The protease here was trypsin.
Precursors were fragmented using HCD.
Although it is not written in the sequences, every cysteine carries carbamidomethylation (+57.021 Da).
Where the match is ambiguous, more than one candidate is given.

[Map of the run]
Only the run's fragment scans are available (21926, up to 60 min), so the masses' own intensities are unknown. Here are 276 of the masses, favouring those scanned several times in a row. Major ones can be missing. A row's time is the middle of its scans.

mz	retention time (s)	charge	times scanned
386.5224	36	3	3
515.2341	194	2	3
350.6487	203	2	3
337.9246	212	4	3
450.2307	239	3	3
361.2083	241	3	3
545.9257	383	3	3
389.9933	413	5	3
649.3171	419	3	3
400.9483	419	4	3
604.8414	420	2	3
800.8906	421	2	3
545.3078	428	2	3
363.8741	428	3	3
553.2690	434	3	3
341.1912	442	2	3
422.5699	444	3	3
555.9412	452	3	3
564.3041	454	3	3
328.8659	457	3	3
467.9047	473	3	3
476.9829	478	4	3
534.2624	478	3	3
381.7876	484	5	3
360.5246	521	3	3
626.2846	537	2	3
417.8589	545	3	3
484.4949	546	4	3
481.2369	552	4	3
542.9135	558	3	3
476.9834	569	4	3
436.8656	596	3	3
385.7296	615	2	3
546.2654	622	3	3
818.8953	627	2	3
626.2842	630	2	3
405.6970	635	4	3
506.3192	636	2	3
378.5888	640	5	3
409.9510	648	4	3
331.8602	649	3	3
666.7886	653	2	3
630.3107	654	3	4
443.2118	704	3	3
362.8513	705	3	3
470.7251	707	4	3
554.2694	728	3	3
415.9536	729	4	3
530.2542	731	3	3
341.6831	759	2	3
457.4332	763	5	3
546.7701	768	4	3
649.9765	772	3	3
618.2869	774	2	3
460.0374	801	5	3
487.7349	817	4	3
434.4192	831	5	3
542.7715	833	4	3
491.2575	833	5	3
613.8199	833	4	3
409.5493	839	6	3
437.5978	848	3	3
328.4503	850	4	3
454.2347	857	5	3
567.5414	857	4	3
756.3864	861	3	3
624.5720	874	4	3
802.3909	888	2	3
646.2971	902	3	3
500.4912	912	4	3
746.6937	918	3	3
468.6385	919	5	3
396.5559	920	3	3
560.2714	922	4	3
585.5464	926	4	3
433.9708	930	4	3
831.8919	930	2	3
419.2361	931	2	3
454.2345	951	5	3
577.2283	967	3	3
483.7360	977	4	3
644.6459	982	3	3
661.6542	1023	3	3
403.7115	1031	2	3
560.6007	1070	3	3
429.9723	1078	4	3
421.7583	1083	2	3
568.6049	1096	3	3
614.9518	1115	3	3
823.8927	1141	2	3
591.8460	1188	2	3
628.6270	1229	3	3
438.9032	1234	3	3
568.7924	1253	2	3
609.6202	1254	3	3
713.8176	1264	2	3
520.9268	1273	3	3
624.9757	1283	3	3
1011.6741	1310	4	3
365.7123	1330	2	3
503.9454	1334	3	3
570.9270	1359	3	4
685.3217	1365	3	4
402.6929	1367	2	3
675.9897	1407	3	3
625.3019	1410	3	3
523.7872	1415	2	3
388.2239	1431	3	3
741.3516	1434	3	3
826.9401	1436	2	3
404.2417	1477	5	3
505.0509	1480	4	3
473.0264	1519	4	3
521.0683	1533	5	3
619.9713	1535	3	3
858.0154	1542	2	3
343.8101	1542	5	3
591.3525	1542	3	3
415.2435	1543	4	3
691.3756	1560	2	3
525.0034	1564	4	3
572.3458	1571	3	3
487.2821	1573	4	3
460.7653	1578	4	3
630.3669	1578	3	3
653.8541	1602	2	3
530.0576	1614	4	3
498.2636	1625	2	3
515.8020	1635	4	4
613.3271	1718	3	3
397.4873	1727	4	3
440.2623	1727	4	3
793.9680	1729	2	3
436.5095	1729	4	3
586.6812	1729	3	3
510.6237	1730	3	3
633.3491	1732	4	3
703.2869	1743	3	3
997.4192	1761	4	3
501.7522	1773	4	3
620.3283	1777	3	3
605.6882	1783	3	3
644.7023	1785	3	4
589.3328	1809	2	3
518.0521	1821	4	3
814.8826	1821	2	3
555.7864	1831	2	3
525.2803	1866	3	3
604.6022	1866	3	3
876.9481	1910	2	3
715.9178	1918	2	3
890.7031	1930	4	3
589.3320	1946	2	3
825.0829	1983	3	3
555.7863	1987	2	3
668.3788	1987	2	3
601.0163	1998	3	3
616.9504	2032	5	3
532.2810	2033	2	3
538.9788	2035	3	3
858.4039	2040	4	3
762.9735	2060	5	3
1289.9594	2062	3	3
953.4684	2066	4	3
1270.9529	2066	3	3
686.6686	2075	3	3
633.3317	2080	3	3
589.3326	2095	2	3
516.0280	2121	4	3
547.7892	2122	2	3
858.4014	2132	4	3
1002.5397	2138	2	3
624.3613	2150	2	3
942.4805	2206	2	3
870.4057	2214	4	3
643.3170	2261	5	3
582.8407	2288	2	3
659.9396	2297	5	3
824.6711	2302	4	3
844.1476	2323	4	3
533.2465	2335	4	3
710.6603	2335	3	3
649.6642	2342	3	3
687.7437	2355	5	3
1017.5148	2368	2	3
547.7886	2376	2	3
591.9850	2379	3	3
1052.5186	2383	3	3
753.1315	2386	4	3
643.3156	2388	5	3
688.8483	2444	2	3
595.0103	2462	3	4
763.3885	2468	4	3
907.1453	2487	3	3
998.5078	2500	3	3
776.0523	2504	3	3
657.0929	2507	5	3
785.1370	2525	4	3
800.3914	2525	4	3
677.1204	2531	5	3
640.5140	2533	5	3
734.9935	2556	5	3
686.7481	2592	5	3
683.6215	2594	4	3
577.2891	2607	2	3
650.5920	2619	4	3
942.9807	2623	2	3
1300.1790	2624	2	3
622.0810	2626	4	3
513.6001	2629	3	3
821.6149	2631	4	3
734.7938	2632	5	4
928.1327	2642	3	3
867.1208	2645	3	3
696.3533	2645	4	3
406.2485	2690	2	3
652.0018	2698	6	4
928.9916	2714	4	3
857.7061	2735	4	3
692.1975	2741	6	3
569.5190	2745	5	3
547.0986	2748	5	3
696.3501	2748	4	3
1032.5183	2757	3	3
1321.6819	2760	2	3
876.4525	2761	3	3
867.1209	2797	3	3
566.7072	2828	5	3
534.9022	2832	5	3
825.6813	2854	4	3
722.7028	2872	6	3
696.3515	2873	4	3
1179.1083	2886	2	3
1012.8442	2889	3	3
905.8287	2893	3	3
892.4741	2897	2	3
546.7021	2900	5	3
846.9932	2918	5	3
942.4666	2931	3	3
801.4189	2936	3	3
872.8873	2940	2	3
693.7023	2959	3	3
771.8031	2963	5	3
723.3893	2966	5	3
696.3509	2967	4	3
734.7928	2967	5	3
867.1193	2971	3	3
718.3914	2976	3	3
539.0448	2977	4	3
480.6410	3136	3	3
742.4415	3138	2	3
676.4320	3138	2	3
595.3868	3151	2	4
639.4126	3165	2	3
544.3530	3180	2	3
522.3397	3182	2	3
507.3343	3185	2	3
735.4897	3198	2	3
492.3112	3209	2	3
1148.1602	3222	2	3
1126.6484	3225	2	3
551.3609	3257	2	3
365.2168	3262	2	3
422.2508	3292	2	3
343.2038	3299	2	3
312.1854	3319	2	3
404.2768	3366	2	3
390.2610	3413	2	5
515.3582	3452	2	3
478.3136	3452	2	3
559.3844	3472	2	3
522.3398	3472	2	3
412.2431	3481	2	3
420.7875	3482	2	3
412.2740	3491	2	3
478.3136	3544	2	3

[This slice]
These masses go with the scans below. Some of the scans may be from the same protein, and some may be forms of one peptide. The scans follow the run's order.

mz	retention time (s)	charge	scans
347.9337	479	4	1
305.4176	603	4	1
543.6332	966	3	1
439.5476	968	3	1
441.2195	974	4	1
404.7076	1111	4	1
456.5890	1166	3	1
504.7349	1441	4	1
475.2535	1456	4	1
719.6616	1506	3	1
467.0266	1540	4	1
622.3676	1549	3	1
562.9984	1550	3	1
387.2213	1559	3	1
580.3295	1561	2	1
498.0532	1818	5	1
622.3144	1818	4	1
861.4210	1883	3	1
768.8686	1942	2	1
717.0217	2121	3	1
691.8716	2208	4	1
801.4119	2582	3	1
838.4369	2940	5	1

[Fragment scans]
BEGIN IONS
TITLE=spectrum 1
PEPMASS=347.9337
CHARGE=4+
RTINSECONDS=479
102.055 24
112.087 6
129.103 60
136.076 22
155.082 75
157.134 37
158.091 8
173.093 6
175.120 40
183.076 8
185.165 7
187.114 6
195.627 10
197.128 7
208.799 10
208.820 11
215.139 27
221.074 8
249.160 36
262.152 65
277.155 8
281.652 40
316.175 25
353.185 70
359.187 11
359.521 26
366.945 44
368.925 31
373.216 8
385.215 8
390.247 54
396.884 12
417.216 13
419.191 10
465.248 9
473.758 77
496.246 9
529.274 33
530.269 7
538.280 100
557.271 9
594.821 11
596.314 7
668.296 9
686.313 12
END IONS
Leading candidate: EALELRDGDKSR, probability 0.99
Ions assigned: 538.280: y9++ | 473.758: y8++ | 262.152: y2 | 390.247: y3 | 175.120: y1 | 281.652: y5++ | 529.274: y9-H2O++ | 316.175: y8+++ | 102.055: a1 | 417.216: y7++ | 396.884: y10+++ | 359.187: y9+++ | 594.821: y10++ | 195.627: y3++ | 465.248: y8-NH3++ | 183.076: b2-H2O | 158.091: y1-NH3 | 173.093: a2 | 112.087: immonium R-NH3 | 187.114: y3-NH3++

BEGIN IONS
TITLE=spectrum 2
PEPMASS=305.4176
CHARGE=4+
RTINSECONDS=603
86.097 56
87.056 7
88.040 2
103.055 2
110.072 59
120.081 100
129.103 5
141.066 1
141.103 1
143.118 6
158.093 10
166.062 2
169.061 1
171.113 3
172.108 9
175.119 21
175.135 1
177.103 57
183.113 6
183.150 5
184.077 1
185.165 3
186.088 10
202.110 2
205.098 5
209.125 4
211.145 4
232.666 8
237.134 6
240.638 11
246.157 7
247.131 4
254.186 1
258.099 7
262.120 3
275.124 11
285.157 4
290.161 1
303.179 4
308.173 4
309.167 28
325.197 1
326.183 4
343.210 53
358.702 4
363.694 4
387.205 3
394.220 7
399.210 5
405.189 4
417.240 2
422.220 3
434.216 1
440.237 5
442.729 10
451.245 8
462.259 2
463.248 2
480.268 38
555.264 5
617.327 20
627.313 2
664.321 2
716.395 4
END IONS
Leading candidate: LGFNAVHHPAR, probability 0.99
Ions assigned: 120.081: immonium F | 110.072: immonium H | 177.103: internal-GF-CO | 86.097: immonium L/I | 343.210: y3 | 480.268: y4 | 309.167: y5++ | 175.119: y1 | 617.327: y5 | 240.638: y4++ | 275.124: internal-HH | 158.093: y1-NH3 | 442.729: y8-NH3++ | 186.088: internal-NA | 172.108: y3++ | 451.245: y8++ | 394.220: y7++ | 246.157: y2 | 87.056: immonium N | 237.134: internal-VH | 143.118: a2 | 205.098: internal-GF | 358.702: y6++ | 326.183: y3-NH3 | 247.131: internal-HH-CO | 716.395: y6 | 308.173: internal-AVH | 285.157: internal-NAV | 262.120: internal-FN | 171.113: b2 | 462.259: y4-H2O | 325.197: y3-H2O

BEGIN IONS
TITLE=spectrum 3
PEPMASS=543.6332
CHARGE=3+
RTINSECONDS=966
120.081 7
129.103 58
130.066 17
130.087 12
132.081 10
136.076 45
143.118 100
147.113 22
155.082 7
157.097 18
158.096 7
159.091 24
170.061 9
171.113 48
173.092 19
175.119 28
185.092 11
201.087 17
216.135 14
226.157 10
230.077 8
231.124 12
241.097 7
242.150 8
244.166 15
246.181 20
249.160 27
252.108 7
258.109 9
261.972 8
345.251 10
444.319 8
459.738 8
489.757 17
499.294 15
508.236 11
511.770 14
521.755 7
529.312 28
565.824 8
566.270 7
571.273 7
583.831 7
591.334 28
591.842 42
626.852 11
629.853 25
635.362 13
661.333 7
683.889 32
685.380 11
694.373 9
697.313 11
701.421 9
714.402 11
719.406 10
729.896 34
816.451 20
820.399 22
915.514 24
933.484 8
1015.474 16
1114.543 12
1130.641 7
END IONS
Leading candidate: AVAEGASKVDGAEVVVK, probability 0.99
Ions assigned: 143.118: a2 | 129.103: y1-H2O | 171.113: b2 | 729.896: y15++ | 629.853: y13++ | 915.514: y9 | 147.113: y1 | 246.181: y2 | 816.451: y8 | 130.087: y1-NH3 | 345.251: y3 | 701.421: y7 | 258.109: internal-AEG | 694.373: y14++ | 565.824: y11++ | 444.319: y4 | 242.150: b3 | 1130.641: y11

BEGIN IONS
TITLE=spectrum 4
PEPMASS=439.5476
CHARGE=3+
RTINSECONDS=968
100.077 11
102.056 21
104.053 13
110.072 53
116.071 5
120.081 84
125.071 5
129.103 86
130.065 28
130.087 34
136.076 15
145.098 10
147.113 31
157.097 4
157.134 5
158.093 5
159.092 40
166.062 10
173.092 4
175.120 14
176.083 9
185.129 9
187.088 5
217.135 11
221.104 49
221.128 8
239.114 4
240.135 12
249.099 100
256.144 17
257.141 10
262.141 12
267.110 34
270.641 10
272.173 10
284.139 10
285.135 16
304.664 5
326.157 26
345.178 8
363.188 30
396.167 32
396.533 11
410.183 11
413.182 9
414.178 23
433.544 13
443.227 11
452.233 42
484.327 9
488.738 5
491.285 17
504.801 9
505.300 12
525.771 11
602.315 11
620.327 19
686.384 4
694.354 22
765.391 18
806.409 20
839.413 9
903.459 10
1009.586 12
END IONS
Leading candidate: EHFPWEKTDK, probability 0.99
Ions assigned: 249.099: b2-H2O | 129.103: y1-H2O | 120.081: immonium F | 110.072: immonium H | 452.233: y7++ | 159.092: immonium W | 130.087: y1-NH3 | 267.110: b2 | 396.167: b3-H2O | 147.113: y1 | 363.188: y3 | 414.178: b3 | 102.056: a1 | 806.409: y6 | 620.327: y5 | 256.144: internal-PW-CO | 491.285: y4 | 285.135: internal-HF | 433.544: prec-H2O+++ | 262.141: y2 | 525.771: y8++ | 443.227: y7-H2O++ | 602.315: y5-H2O | 396.533: y9+++ | 284.139: internal-PW | 903.459: y7 | 257.141: internal-HF-CO | 413.182: internal-PWE | 345.178: y3-H2O | 239.114: a2 | 173.092: y3-H2O++

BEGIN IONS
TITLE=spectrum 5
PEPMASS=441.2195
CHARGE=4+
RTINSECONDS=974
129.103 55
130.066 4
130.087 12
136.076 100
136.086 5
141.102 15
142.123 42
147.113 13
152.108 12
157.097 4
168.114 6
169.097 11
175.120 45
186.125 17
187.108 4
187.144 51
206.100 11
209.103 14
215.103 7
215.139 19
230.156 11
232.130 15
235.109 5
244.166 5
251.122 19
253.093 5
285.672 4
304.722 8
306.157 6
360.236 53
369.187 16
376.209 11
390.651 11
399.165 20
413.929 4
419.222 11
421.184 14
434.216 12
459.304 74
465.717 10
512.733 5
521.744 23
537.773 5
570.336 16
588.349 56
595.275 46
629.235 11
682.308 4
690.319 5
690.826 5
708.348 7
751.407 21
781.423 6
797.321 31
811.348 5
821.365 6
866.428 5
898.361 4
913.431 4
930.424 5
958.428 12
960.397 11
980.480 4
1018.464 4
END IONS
Leading candidate: ITPAHDFNDYEVGKR, probability 0.99
Ions assigned: 136.076: immonium Y | 459.304: y4 | 588.349: y5 | 129.103: internal-VG-CO | 360.236: y3 | 187.144: a2 | 175.120: y1 | 751.407: y6 | 215.139: b2 | 186.125: internal-GK | 570.336: y5-H2O | 141.102: internal-PA-CO | 421.184: internal-PAHD | 209.103: internal-AH | 169.097: internal-PA | 230.156: y4++ | 376.209: y6++ | 306.157: internal-PAH | 690.826: y11++ iso1 | 253.093: internal-HD | 866.428: y7 | 690.319: y11++ | 285.672: y5-H2O++ | 157.097: internal-VG | 980.480: y8

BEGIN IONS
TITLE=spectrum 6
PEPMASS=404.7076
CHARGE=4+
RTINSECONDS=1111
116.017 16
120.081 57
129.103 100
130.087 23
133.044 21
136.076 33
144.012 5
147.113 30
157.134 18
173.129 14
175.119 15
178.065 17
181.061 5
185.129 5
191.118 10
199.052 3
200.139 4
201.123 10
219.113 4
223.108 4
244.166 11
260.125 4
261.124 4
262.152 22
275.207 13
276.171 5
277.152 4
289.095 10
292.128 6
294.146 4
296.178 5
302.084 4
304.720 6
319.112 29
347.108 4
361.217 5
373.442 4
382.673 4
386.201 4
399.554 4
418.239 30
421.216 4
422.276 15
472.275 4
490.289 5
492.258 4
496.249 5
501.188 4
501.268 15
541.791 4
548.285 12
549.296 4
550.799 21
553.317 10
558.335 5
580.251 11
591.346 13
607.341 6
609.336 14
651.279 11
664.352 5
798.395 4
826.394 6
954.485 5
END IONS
Leading candidate: CQNIVRYEMFKK, probability 0.99
Ions assigned: 129.103: y1-H2O | 120.081: immonium F | 136.076: immonium Y | 147.113: y1 | 130.087: y1-NH3 | 550.799: y8++ | 133.044: a1 | 501.268: y7++ | 422.276: y3 | 275.207: y2 | 548.285: internal-VRYE | 580.251: internal-RYEM | 289.095: b2 | 553.317: y4 | 607.341: y9++ | 492.258: y7-H2O++ | 541.791: y8-H2O++ | 386.201: b6++

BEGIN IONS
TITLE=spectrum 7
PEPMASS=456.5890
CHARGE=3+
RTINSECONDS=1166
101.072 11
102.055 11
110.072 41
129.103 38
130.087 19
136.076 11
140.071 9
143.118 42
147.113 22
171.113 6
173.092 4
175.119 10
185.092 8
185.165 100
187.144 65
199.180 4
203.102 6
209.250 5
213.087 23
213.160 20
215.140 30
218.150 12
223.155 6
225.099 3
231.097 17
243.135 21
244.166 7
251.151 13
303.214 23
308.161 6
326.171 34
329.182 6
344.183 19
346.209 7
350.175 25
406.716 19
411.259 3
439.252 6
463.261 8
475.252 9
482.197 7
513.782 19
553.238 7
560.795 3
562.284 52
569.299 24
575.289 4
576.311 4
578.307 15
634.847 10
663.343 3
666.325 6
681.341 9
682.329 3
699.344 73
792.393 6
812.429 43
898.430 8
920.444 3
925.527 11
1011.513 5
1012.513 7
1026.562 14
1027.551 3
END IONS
Leading candidate: VLETILHSEQAK, probability 0.99
Ions assigned: 185.165: a2 | 699.344: y6 | 187.144: internal-TI-CO | 562.284: y5 | 812.429: y7 | 110.072: immonium H | 129.103: y1-H2O | 326.171: internal-LET-H2O | 215.140: internal-TI | 350.175: y6++ | 569.299: y10-H2O++ | 213.087: internal-ET-H2O | 147.113: y1 | 243.135: internal-LE | 213.160: b2 | 344.183: internal-LET | 406.716: y7++ | 513.782: y9++ | 130.087: y1-NH3 | 231.097: internal-ET | 578.307: y10++ | 1026.562: y9 | 251.151: internal-LH | 218.150: y2 | 102.055: immonium E | 101.072: immonium Q | 634.847: y11++ | 475.252: y4 | 463.261: y8++ | 482.197: internal-HSEQ | 346.209: y3 | 329.182: y3-NH3 | 203.102: internal-ET-CO | 223.155: internal-LH-CO | 225.099: internal-HS

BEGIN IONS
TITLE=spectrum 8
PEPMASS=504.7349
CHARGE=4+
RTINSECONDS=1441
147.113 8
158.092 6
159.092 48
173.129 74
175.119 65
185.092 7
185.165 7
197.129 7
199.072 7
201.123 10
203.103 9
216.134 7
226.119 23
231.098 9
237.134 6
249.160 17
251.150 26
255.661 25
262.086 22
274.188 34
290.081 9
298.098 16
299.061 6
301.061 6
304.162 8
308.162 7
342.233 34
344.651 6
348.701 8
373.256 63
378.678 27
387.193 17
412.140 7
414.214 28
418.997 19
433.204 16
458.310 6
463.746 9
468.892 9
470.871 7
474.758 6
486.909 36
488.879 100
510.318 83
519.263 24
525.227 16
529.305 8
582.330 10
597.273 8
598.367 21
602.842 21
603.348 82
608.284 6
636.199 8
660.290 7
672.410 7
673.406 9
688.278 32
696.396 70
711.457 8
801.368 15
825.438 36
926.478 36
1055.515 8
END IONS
Leading candidate: YLHCNLCETEWHVVR, probability 0.99
Ions assigned: 510.318: y4 | 696.396: y5 | 175.119: y1 | 373.256: y3 | 159.092: immonium W | 825.438: y6 | 926.478: y7 | 274.188: y2 | 414.214: b3 | 251.150: internal-LH | 255.661: y4++ | 519.263: y8-H2O++ | 262.086: internal-CE-CO | 249.160: a2 | 525.227: internal-LHCN | 298.098: internal-HC | 801.368: b6 | 231.098: internal-ET | 290.081: internal-CE | 203.103: internal-ET-CO | 463.746: y7++ | 348.701: y5++ | 412.140: internal-HCN | 158.092: y1-NH3 | 344.651: b5++ | 237.134: internal-HV | 608.284: y9++

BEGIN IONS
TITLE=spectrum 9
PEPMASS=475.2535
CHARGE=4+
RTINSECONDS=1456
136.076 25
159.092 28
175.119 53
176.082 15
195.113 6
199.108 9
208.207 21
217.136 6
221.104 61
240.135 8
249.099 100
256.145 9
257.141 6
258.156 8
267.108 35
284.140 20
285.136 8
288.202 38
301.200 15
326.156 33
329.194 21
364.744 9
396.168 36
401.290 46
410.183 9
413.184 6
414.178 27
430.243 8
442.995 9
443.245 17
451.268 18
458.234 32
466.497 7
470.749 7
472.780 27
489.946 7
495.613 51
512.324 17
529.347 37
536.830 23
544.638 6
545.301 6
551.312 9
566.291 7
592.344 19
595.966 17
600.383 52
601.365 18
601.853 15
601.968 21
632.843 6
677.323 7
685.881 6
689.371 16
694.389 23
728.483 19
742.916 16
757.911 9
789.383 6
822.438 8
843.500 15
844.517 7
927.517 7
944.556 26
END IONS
Against scan 4, the neutral mass is about 581.36 Da heavier. Shared peaks include scan 4's b2 and b3. Moved by the same mass, divided by the ion's charge: that scan's y1 to 728.483 (y6 here), y2 to 843.500 (y7 here), y3 to 944.556 (y8 here), y7++ to 742.916 (y12++ here).
Leading candidate: EHFPWEKTDKAQLLR, probability 0.99
Ions assigned: 249.099: b2-H2O | 175.119: y1 | 600.383: y5 | 495.613: y12+++ | 401.290: y3 | 288.202: y2 | 529.347: y4 | 396.168: b3-H2O | 267.108: b2 | 159.092: immonium W | 472.780: y8++ | 414.178: b3 | 944.556: y8 | 536.830: y9++ | 694.389: y11++ | 284.140: internal-PW | 728.483: y6 | 592.344: y10-H2O++ | 512.324: y4-NH3 | 443.245: y14++++ iso1 | 742.916: y12++ | 843.500: y7 | 364.744: y6++ | 256.145: internal-PW-CO | 442.995: y14++++ | 285.136: internal-HF | 927.517: y8-NH3 | 470.749: prec-H2O++++ | 685.881: y11-NH3++ | 413.184: internal-PWE | 544.638: y13+++ | 257.141: internal-HF-CO

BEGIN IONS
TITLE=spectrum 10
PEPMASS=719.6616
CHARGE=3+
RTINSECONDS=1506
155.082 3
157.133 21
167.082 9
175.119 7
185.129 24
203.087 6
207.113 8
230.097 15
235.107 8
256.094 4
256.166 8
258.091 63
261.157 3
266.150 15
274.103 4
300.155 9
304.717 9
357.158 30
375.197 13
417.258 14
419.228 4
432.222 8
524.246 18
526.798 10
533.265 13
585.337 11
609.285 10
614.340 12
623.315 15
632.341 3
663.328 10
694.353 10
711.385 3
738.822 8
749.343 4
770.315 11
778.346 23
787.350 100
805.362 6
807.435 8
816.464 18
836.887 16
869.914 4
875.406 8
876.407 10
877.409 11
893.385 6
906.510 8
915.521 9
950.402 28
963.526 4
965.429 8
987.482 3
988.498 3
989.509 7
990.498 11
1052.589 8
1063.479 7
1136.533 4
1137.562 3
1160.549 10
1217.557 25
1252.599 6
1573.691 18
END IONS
Leading candidate: AGVPCVPGSDGPLGDDMDKNR, probability 0.99
Ions assigned: 787.350: y15++ | 357.158: internal-VPC | 950.402: y8 | 1217.557: y11 | 778.346: y6 | 1573.691: y15 | 836.887: y16++ | 417.258: y3 | 609.285: y11++ | 663.328: y5 | 1160.549: y10 | 965.429: y18++ | 738.822: y14++ | 1063.479: y9 | 175.119: y1 | 893.385: y7

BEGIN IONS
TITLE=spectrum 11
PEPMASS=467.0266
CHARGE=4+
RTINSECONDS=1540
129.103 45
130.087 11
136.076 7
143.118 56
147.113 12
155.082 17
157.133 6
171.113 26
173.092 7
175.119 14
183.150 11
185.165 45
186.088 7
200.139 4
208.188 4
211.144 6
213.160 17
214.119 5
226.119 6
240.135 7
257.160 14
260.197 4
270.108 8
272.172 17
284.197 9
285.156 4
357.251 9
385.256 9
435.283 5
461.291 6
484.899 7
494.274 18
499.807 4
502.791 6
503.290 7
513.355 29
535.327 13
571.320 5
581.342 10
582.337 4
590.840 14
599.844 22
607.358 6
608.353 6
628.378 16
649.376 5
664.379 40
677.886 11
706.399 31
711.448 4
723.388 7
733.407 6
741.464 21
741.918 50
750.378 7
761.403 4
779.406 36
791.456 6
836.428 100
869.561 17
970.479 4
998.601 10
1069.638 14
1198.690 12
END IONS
Leading candidate: AVLVAGGVEAEKLDKLPR, probability 0.99
Ions assigned: 143.118: a2 | 741.918: y14++ | 185.165: internal-VL-CO | 706.399: y13++ | 513.355: y4 | 171.113: b2 | 599.844: y10++ | 741.464: y6 | 272.172: y2 | 869.561: y7 | 213.160: internal-VL | 628.378: y5 | 1069.638: y9 | 175.119: y1 | 590.840: y10-H2O++ | 535.327: y9++ | 1198.690: y10 | 183.150: internal-LP-CO | 677.886: y12++ | 998.601: y8 | 385.256: y3 | 284.197: b3 | 186.088: internal-AGG | 733.407: y14-NH3++ | 791.456: y15++ | 211.144: internal-LP | 435.283: y7++ | 649.376: y11++ | 214.119: internal-GGV | 285.156: internal-VAGG | 499.807: y8++

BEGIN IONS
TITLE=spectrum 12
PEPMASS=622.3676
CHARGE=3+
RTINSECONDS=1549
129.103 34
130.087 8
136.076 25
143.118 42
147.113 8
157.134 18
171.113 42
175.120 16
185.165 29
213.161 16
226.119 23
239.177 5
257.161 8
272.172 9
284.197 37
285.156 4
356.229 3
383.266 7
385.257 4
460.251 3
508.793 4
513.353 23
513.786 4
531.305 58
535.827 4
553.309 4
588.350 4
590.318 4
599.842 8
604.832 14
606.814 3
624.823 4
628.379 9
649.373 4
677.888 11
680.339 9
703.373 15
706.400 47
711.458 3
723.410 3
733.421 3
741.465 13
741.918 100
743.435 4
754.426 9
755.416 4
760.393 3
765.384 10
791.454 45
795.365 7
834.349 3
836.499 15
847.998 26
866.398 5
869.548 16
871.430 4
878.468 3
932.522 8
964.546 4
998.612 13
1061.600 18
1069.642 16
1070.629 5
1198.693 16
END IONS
The same neutral mass as scan 11, at another charge and at about the same time. Recurring here: that scan's y9, y10, y10++, y11++, y12++, y13++, y14++ and y15++.
Leading candidate: AVLVAGGVEAEKLDKLPR, probability 0.99
Ions assigned: 741.918: y14++ | 706.400: y13++ | 791.454: y15++ | 143.118: a2 | 171.113: b2 | 284.197: b3 | 185.165: internal-VL-CO | 847.998: y16++ | 513.353: y4 | 1069.642: y9 | 213.161: internal-VL | 1198.693: y10 | 175.120: y1 | 869.548: y7 | 998.612: y8 | 741.465: y6 | 677.888: y12++ | 272.172: y2 | 628.379: y5 | 599.842: y10++ | 383.266: b4 | 385.257: y3 | 285.156: internal-VAGG | 649.373: y11++

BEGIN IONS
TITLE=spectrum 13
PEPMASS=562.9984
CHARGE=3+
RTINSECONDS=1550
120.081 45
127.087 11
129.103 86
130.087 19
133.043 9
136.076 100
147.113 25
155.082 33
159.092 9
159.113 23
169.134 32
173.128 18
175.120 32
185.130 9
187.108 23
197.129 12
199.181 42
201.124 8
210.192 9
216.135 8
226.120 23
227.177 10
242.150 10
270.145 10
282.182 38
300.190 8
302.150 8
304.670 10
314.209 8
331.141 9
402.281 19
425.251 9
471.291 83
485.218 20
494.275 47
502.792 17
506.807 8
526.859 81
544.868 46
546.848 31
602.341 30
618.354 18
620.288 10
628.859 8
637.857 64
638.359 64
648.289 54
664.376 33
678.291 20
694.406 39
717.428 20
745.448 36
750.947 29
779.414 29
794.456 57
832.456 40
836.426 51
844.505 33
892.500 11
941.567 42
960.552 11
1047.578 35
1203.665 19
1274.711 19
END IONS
Leading candidate: VSLIAGVSKDVTDRVK, probability 0.99
Ions assigned: 129.103: y1-H2O | 638.359: y12++ iso1 | 637.857: y12++ | 794.456: y15++ | 832.456: y7 | 694.406: y13++ | 282.182: b3-H2O | 1047.578: y9 | 602.341: y11++ | 750.947: y14++ | 147.113: y1 | 187.108: b2 | 159.113: a2 | 717.428: y6 | 1274.711: y12 | 1203.665: y11 | 130.087: y1-NH3 | 402.281: y3 | 618.354: y5 | 960.552: y8 | 242.150: internal-IAG | 314.209: internal-SLI | 300.190: b3 | 628.859: y12-H2O++

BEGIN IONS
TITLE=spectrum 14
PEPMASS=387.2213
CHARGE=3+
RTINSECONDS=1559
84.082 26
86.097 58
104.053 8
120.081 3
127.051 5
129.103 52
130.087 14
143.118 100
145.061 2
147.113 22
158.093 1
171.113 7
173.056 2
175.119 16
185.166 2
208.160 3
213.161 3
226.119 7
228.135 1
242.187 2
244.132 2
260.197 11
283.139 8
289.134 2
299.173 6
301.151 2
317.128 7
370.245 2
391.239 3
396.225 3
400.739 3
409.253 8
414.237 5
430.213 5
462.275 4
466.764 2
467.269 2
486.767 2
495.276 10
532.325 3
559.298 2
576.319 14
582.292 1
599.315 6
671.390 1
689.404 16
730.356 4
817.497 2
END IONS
Leading candidate: GIGDKINAMLK, probability 0.99
Ions assigned: 143.118: a2 | 86.097: immonium L/I | 129.103: y1-H2O | 84.082: immonium K-NH3 | 147.113: y1 | 689.404: y6 | 576.319: y5 | 130.087: y1-NH3 | 260.197: y2 | 495.276: y9++ | 409.253: y7++ | 104.053: immonium M | 171.113: b2 | 317.128: internal-NAM | 299.173: internal-INA | 430.213: internal-INAM | 414.237: internal-IGDK | 462.275: y4 | 391.239: y3 | 400.739: y7-NH3++ | 486.767: y9-NH3++ | 242.187: y2-H2O | 301.151: internal-GDK | 817.497: y7 | 173.056: internal-GD | 145.061: internal-GD-CO | 467.269: y8++ iso1 | 244.132: internal-DK | 466.764: y8++ | 228.135: b3

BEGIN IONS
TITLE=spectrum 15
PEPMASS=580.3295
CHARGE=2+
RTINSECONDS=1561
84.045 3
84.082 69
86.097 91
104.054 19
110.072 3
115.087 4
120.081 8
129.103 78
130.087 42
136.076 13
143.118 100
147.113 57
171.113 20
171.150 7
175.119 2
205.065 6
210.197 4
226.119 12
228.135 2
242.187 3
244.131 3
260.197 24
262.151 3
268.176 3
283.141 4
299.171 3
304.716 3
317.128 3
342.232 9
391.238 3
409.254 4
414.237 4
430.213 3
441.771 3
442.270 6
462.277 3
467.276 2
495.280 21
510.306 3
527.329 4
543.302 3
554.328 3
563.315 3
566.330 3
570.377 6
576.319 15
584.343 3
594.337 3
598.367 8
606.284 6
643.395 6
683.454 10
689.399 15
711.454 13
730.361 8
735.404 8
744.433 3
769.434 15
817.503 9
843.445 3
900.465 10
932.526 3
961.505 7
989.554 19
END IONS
Same neutral mass as scan 14, at another charge and at about the same time. Recurring here: that scan's y2, y3, y4, y5, y6, y7, y7++ and y9++.
Leading candidate: GIGDKINAMLK, probability 0.99
Ions assigned: 143.118: a2 | 86.097: immonium L/I | 129.103: y1-H2O | 84.082: immonium K-NH3 | 147.113: y1 | 130.087: y1-NH3 | 260.197: y2 | 495.280: y9++ | 171.113: b2 | 104.054: immonium M | 989.554: y9 | 689.399: y6 | 576.319: y5 | 900.465: b9 | 817.503: y7 | 414.237: internal-IGDK | 409.254: y7++ | 584.343: b6 | 317.128: internal-NAM | 430.213: internal-INAM | 299.171: internal-INA | 462.277: y4 | 244.131: internal-DK | 566.330: b6-H2O | 391.238: y3 | 242.187: y2-H2O | 932.526: y8 | 543.302: y10-NH3++ | 228.135: b3

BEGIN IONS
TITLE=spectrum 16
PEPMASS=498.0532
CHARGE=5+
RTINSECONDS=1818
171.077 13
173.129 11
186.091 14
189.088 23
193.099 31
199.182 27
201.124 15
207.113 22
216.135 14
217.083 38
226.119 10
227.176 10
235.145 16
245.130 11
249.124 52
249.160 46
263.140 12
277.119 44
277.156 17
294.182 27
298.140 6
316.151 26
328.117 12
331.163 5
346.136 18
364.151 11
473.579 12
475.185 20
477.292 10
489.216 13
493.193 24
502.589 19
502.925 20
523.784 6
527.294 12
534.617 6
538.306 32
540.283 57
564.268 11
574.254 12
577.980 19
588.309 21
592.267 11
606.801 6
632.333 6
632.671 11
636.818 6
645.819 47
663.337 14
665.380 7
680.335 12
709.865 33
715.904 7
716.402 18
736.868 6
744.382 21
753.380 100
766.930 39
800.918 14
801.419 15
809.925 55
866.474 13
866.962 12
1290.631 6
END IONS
Leading candidate: FESEVYILSKDEGGRHTPFFK, probability 0.99
Ions assigned: 753.380: y13++ | 540.283: y14+++ | 809.925: y14++ | 249.124: a2 | 645.819: y11++ | 277.119: b2 | 217.083: internal-ES | 709.865: y12++ | 538.306: y4 | 294.182: y2 | 199.182: internal-IL-CO | 316.151: internal-SEV | 493.193: b4 | 189.088: internal-ES-CO | 744.382: y13-H2O++ | 588.309: y10++ | 502.925: y13+++ iso1 | 475.185: b4-H2O | 577.980: y15+++ | 502.589: y13+++ | 346.136: b3-H2O | 277.156: y2-NH3 | 235.145: internal-VY-CO | 201.124: internal-LS | 801.419: y14-NH3++ | 216.135: internal-SK | 800.918: y14-H2O++ | 866.474: y15++ | 473.579: y12+++ | 263.140: internal-VY | 574.254: b5-H2O | 245.130: internal-PF | 564.268: a5 | 364.151: b3 | 592.267: b5 | 632.671: y16+++ iso1 | 173.129: internal-LS-CO | 227.176: internal-IL | 523.784: y9++ | 636.818: y11-H2O++ | 632.333: y16+++ | 298.140: internal-SEV-H2O | 1290.631: y11 | 331.163: internal-SKD

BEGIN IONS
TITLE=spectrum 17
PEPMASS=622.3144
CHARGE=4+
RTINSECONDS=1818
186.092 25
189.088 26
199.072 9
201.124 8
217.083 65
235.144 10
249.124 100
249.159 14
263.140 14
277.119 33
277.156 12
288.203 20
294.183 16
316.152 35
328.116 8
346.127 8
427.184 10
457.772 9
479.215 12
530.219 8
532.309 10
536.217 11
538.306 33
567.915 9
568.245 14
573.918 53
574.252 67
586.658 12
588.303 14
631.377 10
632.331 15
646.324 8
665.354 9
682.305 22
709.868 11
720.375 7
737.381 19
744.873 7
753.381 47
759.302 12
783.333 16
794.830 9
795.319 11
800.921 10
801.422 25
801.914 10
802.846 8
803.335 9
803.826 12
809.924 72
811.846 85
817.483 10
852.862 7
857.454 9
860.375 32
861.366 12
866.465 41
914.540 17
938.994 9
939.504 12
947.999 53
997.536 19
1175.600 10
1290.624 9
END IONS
Same neutral mass as scan 16, in a different charge state and at about the same time. Recurring here: that scan's y4, y10++, y11, y12++, y13++, y14++, y15++ and y16+++.
Leading candidate: FESEVYILSKDEGGRHTPFFK, probability 0.99
Ions assigned: 249.124: a2 | 809.924: y14++ | 574.252: b5-H2O | 217.083: internal-ES | 947.999: y16++ | 753.381: y13++ | 866.465: y15++ | 316.152: internal-SEV | 277.119: b2 | 538.306: y4 | 189.088: internal-ES-CO | 997.536: y17++ | 737.381: y19+++ | 294.183: y2 | 632.331: y16+++ | 588.303: y10++ | 263.140: internal-VY | 479.215: internal-SEVY | 277.156: y2-NH3 | 939.504: y16-H2O++ iso1 | 709.868: y12++ | 235.144: internal-VY-CO | 800.921: y14-H2O++ | 1175.600: y10 | 665.354: y17+++ | 1290.624: y11 | 938.994: y16-H2O++ | 857.454: y15-H2O++ | 199.072: internal-ES-H2O | 328.116: internal-ESE-H2O | 201.124: internal-LS | 346.127: internal-ESE | 744.873: y13-NH3++

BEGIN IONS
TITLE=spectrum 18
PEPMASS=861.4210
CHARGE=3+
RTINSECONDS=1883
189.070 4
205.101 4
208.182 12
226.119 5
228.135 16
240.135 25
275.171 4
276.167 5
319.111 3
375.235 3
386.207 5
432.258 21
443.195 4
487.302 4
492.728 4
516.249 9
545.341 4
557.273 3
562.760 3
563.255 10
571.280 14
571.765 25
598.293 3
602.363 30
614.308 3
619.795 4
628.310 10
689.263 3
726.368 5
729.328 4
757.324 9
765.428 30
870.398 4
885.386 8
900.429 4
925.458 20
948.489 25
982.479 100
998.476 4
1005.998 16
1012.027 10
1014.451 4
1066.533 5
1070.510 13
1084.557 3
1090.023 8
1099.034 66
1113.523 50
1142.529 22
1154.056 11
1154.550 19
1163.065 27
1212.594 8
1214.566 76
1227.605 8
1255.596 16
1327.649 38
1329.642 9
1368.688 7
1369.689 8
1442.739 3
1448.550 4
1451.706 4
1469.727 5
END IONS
Leading candidate: ASVQGEDGRNQILTMGCYGIGVTR, probability 0.99
Ions assigned: 982.479: y9 | 1214.566: y11 | 1099.034: y20++ | 1113.523: y10 | 1327.649: y12 | 602.363: y6 | 765.428: y7 | 1163.065: y21++ | 240.135: b3-H2O | 948.489: y17++ | 571.765: b11++ | 1142.529: b11 | 432.258: y4 | 925.458: y8 | 1154.550: y21-NH3++ | 1005.998: y18++ | 228.135: internal-VQ | 1255.596: b12 | 1070.510: y19++ | 1154.056: b22++ | 628.310: b12++ | 563.255: b11-NH3++ | 1369.689: b13 iso1 | 1212.594: y22++ | 1090.023: y20-H2O++ | 1227.605: a12 | 1368.688: b13 | 386.207: b4 | 276.167: y2 | 726.368: b14-H2O++ | 1469.727: b14 | 900.429: b9 | 545.341: y5 | 189.070: internal-MG | 1014.451: b10 | 619.795: b12-NH3++ | 1451.706: b14-H2O | 562.760: b11-H2O++ | 375.235: y3 | 557.273: y10++

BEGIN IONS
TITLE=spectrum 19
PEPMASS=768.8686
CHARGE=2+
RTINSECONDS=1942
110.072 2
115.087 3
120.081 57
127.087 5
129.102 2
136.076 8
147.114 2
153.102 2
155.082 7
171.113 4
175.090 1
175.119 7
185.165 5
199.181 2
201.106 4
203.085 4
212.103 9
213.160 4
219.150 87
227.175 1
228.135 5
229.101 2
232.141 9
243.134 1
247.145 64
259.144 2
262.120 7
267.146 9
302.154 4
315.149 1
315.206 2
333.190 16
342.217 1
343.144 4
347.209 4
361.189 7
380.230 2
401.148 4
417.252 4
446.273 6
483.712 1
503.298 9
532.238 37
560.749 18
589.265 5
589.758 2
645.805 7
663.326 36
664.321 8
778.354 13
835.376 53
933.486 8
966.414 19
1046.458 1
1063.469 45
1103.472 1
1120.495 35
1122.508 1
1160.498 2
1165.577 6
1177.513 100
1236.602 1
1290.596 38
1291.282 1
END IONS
Leading candidate: FVIGGPMGDCGLTGR, probability 0.99
Ions assigned: 1177.513: y12 | 219.150: a2 | 247.145: b2 | 120.081: immonium F | 835.376: y8 | 1063.469: y10 | 1290.596: y13 | 532.238: y10++ | 663.326: y6 | 1120.495: y11 | 966.414: y9 | 560.749: y11++ | 333.190: y3 | 778.354: y7 | 232.141: y2 | 212.103: internal-GGP | 503.298: y5 | 645.805: y13++ | 175.119: y1 | 155.082: internal-GP | 446.273: y4 | 589.265: y12++ | 127.087: internal-GP-CO | 228.135: internal-IGG | 185.165: internal-VI-CO | 343.144: internal-GGPM | 171.113: internal-IG | 417.252: b4 | 201.106: internal-PM-CO | 213.160: internal-VI | 401.148: internal-PMGD | 229.101: internal-PM | 342.217: b3-H2O | 483.712: y9++ | 1103.472: y11-NH3

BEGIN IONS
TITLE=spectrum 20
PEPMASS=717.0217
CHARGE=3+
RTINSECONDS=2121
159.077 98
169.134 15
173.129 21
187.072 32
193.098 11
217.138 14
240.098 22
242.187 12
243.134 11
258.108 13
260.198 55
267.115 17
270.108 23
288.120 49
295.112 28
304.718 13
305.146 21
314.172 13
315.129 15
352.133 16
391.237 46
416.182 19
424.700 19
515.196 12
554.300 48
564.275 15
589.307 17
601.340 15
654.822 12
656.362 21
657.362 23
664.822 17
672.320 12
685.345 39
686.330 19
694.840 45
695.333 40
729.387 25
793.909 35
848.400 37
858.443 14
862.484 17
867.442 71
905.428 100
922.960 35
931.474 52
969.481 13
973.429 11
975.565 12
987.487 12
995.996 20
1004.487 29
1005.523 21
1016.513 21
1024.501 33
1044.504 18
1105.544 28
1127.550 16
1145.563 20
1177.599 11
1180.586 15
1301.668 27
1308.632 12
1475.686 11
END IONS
Leading candidate: TGEQFERPVTVGYMYMLK, probability 0.99
Ions assigned: 905.428: y7 | 159.077: b2 | 867.442: y14++ | 260.198: y2 | 931.474: y15++ | 288.120: b3 | 554.300: y4 | 391.237: y3 | 685.345: y5 | 848.400: b7 | 793.909: y13++ | 922.960: y15-NH3++ | 1024.501: y17++ | 187.072: internal-GE | 1004.487: y8 | 295.112: internal-YM | 1105.544: y9 | 729.387: y12++ | 270.108: b3-H2O | 240.098: internal-EQ-H2O | 1016.513: a9 | 995.996: y16++ | 1145.563: b10 | 424.700: b7++ | 416.182: b4 | 1044.504: b9 | 267.115: internal-YM-CO | 1127.550: b10-H2O | 352.133: internal-GYM | 315.129: internal-GEQ | 564.275: b10-H2O++ | 858.443: y14-H2O++ | 258.108: internal-EQ | 242.187: y2-H2O | 515.196: internal-GYMY

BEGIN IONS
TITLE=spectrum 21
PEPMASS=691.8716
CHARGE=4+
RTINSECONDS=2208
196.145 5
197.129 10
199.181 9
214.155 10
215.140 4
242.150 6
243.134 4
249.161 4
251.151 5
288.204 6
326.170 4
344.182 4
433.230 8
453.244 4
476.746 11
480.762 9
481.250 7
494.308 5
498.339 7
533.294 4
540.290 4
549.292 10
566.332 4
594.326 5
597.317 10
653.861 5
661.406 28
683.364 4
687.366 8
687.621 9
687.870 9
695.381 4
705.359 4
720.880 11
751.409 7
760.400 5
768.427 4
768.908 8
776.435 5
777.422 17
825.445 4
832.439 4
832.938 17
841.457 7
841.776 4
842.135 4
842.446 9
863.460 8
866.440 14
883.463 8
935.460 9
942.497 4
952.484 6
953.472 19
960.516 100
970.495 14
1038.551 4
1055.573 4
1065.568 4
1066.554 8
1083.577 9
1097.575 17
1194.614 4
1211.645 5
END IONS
Leading candidate: QLLREQDSLQLTELHPSDYPLLR, probability 0.99
Ions assigned: 960.516: y8 | 661.406: y5 | 953.472: b8-NH3 | 777.422: y13++ | 832.938: y14-NH3++ | 1097.575: y9 | 970.495: b8 | 866.440: b7-NH3 | 720.880: y12++ | 476.746: b8-H2O++ | 197.129: internal-LT-H2O | 214.155: a2 | 597.317: b10-H2O++ | 549.292: y9++ | 687.870: prec-NH3++++ iso1 | 687.621: prec-NH3++++ | 1083.577: b9 | 480.762: y8++ | 863.460: y7 | 1066.554: b9-NH3 | 687.366: prec-H2O++++ | 768.908: b13-H2O++ | 433.230: b7-H2O++ | 883.463: b7 | 841.457: y14++ | 498.339: y4 | 751.409: b6-NH3 | 288.204: y2 | 242.150: b2 | 952.484: b8-H2O | 494.308: b4-NH3 | 251.151: internal-LH | 1211.645: b10 | 653.861: b11-H2O++ | 776.435: y6 | 326.170: internal-LTE-H2O | 344.182: internal-LTE | 825.445: b14-H2O++ | 942.497: y8-H2O | 215.140: internal-LT | 768.427: b6 | 1065.568: b9-H2O | 533.294: b9-H2O++ | 832.439: y14-H2O++ | 1194.614: b10-NH3 | 243.134: internal-EL | 540.290: y9-H2O++ | 841.776: y21+++

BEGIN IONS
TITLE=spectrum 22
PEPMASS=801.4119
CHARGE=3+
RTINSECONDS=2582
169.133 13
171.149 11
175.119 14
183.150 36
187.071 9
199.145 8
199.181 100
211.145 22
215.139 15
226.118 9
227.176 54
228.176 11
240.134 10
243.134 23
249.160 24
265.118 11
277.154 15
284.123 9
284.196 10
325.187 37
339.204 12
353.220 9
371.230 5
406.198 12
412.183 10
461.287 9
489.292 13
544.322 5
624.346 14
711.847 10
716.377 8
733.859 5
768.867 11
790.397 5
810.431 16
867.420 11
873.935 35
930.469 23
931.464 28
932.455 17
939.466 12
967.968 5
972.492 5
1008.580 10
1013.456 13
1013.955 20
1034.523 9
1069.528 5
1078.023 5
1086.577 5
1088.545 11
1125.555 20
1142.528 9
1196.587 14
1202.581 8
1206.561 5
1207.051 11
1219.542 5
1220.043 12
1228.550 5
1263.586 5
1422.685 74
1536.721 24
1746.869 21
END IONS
Leading candidate: ILGSVGEPINPEAWEWYWKK, probability 0.99
Ions assigned: 199.181: a2 | 1422.685: y10 | 227.176: b2 | 325.187: internal-PIN | 183.150: internal-PI-CO | 873.935: y13++ | 1536.721: y11 | 211.145: internal-PI | 1746.869: y13 | 1125.555: y7 | 810.431: y5 | 1196.587: y8 | 624.346: y4 | 939.466: y6 | 1088.545: y18++ | 768.867: y11++ | 284.196: b3 | 711.847: y10++ | 412.183: internal-NPEA | 353.220: b4-H2O | 187.071: internal-GE | 284.123: internal-GEP | 461.287: y3 | 371.230: b4

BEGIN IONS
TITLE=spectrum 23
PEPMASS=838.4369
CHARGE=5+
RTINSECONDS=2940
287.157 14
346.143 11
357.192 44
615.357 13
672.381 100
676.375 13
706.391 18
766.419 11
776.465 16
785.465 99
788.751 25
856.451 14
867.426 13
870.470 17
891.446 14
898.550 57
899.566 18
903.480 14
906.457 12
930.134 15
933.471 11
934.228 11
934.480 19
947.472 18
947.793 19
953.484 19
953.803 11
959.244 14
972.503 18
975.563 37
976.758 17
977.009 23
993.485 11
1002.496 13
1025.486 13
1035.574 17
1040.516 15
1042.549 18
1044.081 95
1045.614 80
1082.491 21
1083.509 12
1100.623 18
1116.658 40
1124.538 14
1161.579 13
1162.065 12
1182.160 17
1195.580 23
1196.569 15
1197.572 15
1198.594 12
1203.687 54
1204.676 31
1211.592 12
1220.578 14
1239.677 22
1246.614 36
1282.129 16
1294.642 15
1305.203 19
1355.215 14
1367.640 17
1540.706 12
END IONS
Leading candidate: VWAVGADRDYSFLVMDYLPPRPLDAHSAFILGQQIAR, probability 0.90
Ions assigned: 672.381: y6 | 785.465: y7 | 1044.081: y19++ | 1045.614: y9 | 898.550: y8 | 1203.687: y11 | 357.192: b3 | 1116.658: y10 | 1239.677: y22++ | 1305.203: y23++ | 1100.623: y20++ | 706.391: y13++ | 1035.574: y19-NH3++ | 870.470: y23+++ | 1367.640: b12 | 1182.160: y21++ | 903.480: y24+++ | 1220.578: b11 | 676.375: internal-PPRPLD | 615.357: y5 | 346.143: internal-VMD

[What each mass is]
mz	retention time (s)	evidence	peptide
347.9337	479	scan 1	EALELRDGDKSR
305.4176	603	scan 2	LGFNAVHHPAR
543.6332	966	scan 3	AVAEGASKVDGAEVVVK
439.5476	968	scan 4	EHFPWEKTDK
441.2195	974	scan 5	ITPAHDFNDYEVGKR
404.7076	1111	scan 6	CQNIVRYEMFKK
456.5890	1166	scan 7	VLETILHSEQAK
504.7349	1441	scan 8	YLHCNLCETEWHVVR
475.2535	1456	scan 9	EHFPWEKTDKAQLLR
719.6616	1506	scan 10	AGVPCVPGSDGPLGDDMDKNR
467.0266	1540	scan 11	AVLVAGGVEAEKLDKLPR
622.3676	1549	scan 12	AVLVAGGVEAEKLDKLPR
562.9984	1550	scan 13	VSLIAGVSKDVTDRVK
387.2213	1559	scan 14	GIGDKINAMLK
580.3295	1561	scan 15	GIGDKINAMLK
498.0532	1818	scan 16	FESEVYILSKDEGGRHTPFFK
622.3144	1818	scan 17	FESEVYILSKDEGGRHTPFFK
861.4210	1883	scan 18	ASVQGEDGRNQILTMGCYGIGVTR
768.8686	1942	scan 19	FVIGGPMGDCGLTGR
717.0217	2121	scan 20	TGEQFERPVTVGYMYMLK
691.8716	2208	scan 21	QLLREQDSLQLTELHPSDYPLLR
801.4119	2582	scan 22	ILGSVGEPINPEAWEWYWKK
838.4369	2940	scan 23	VWAVGADRDYSFLVMDYLPPRPLDAHSAFILGQQIAR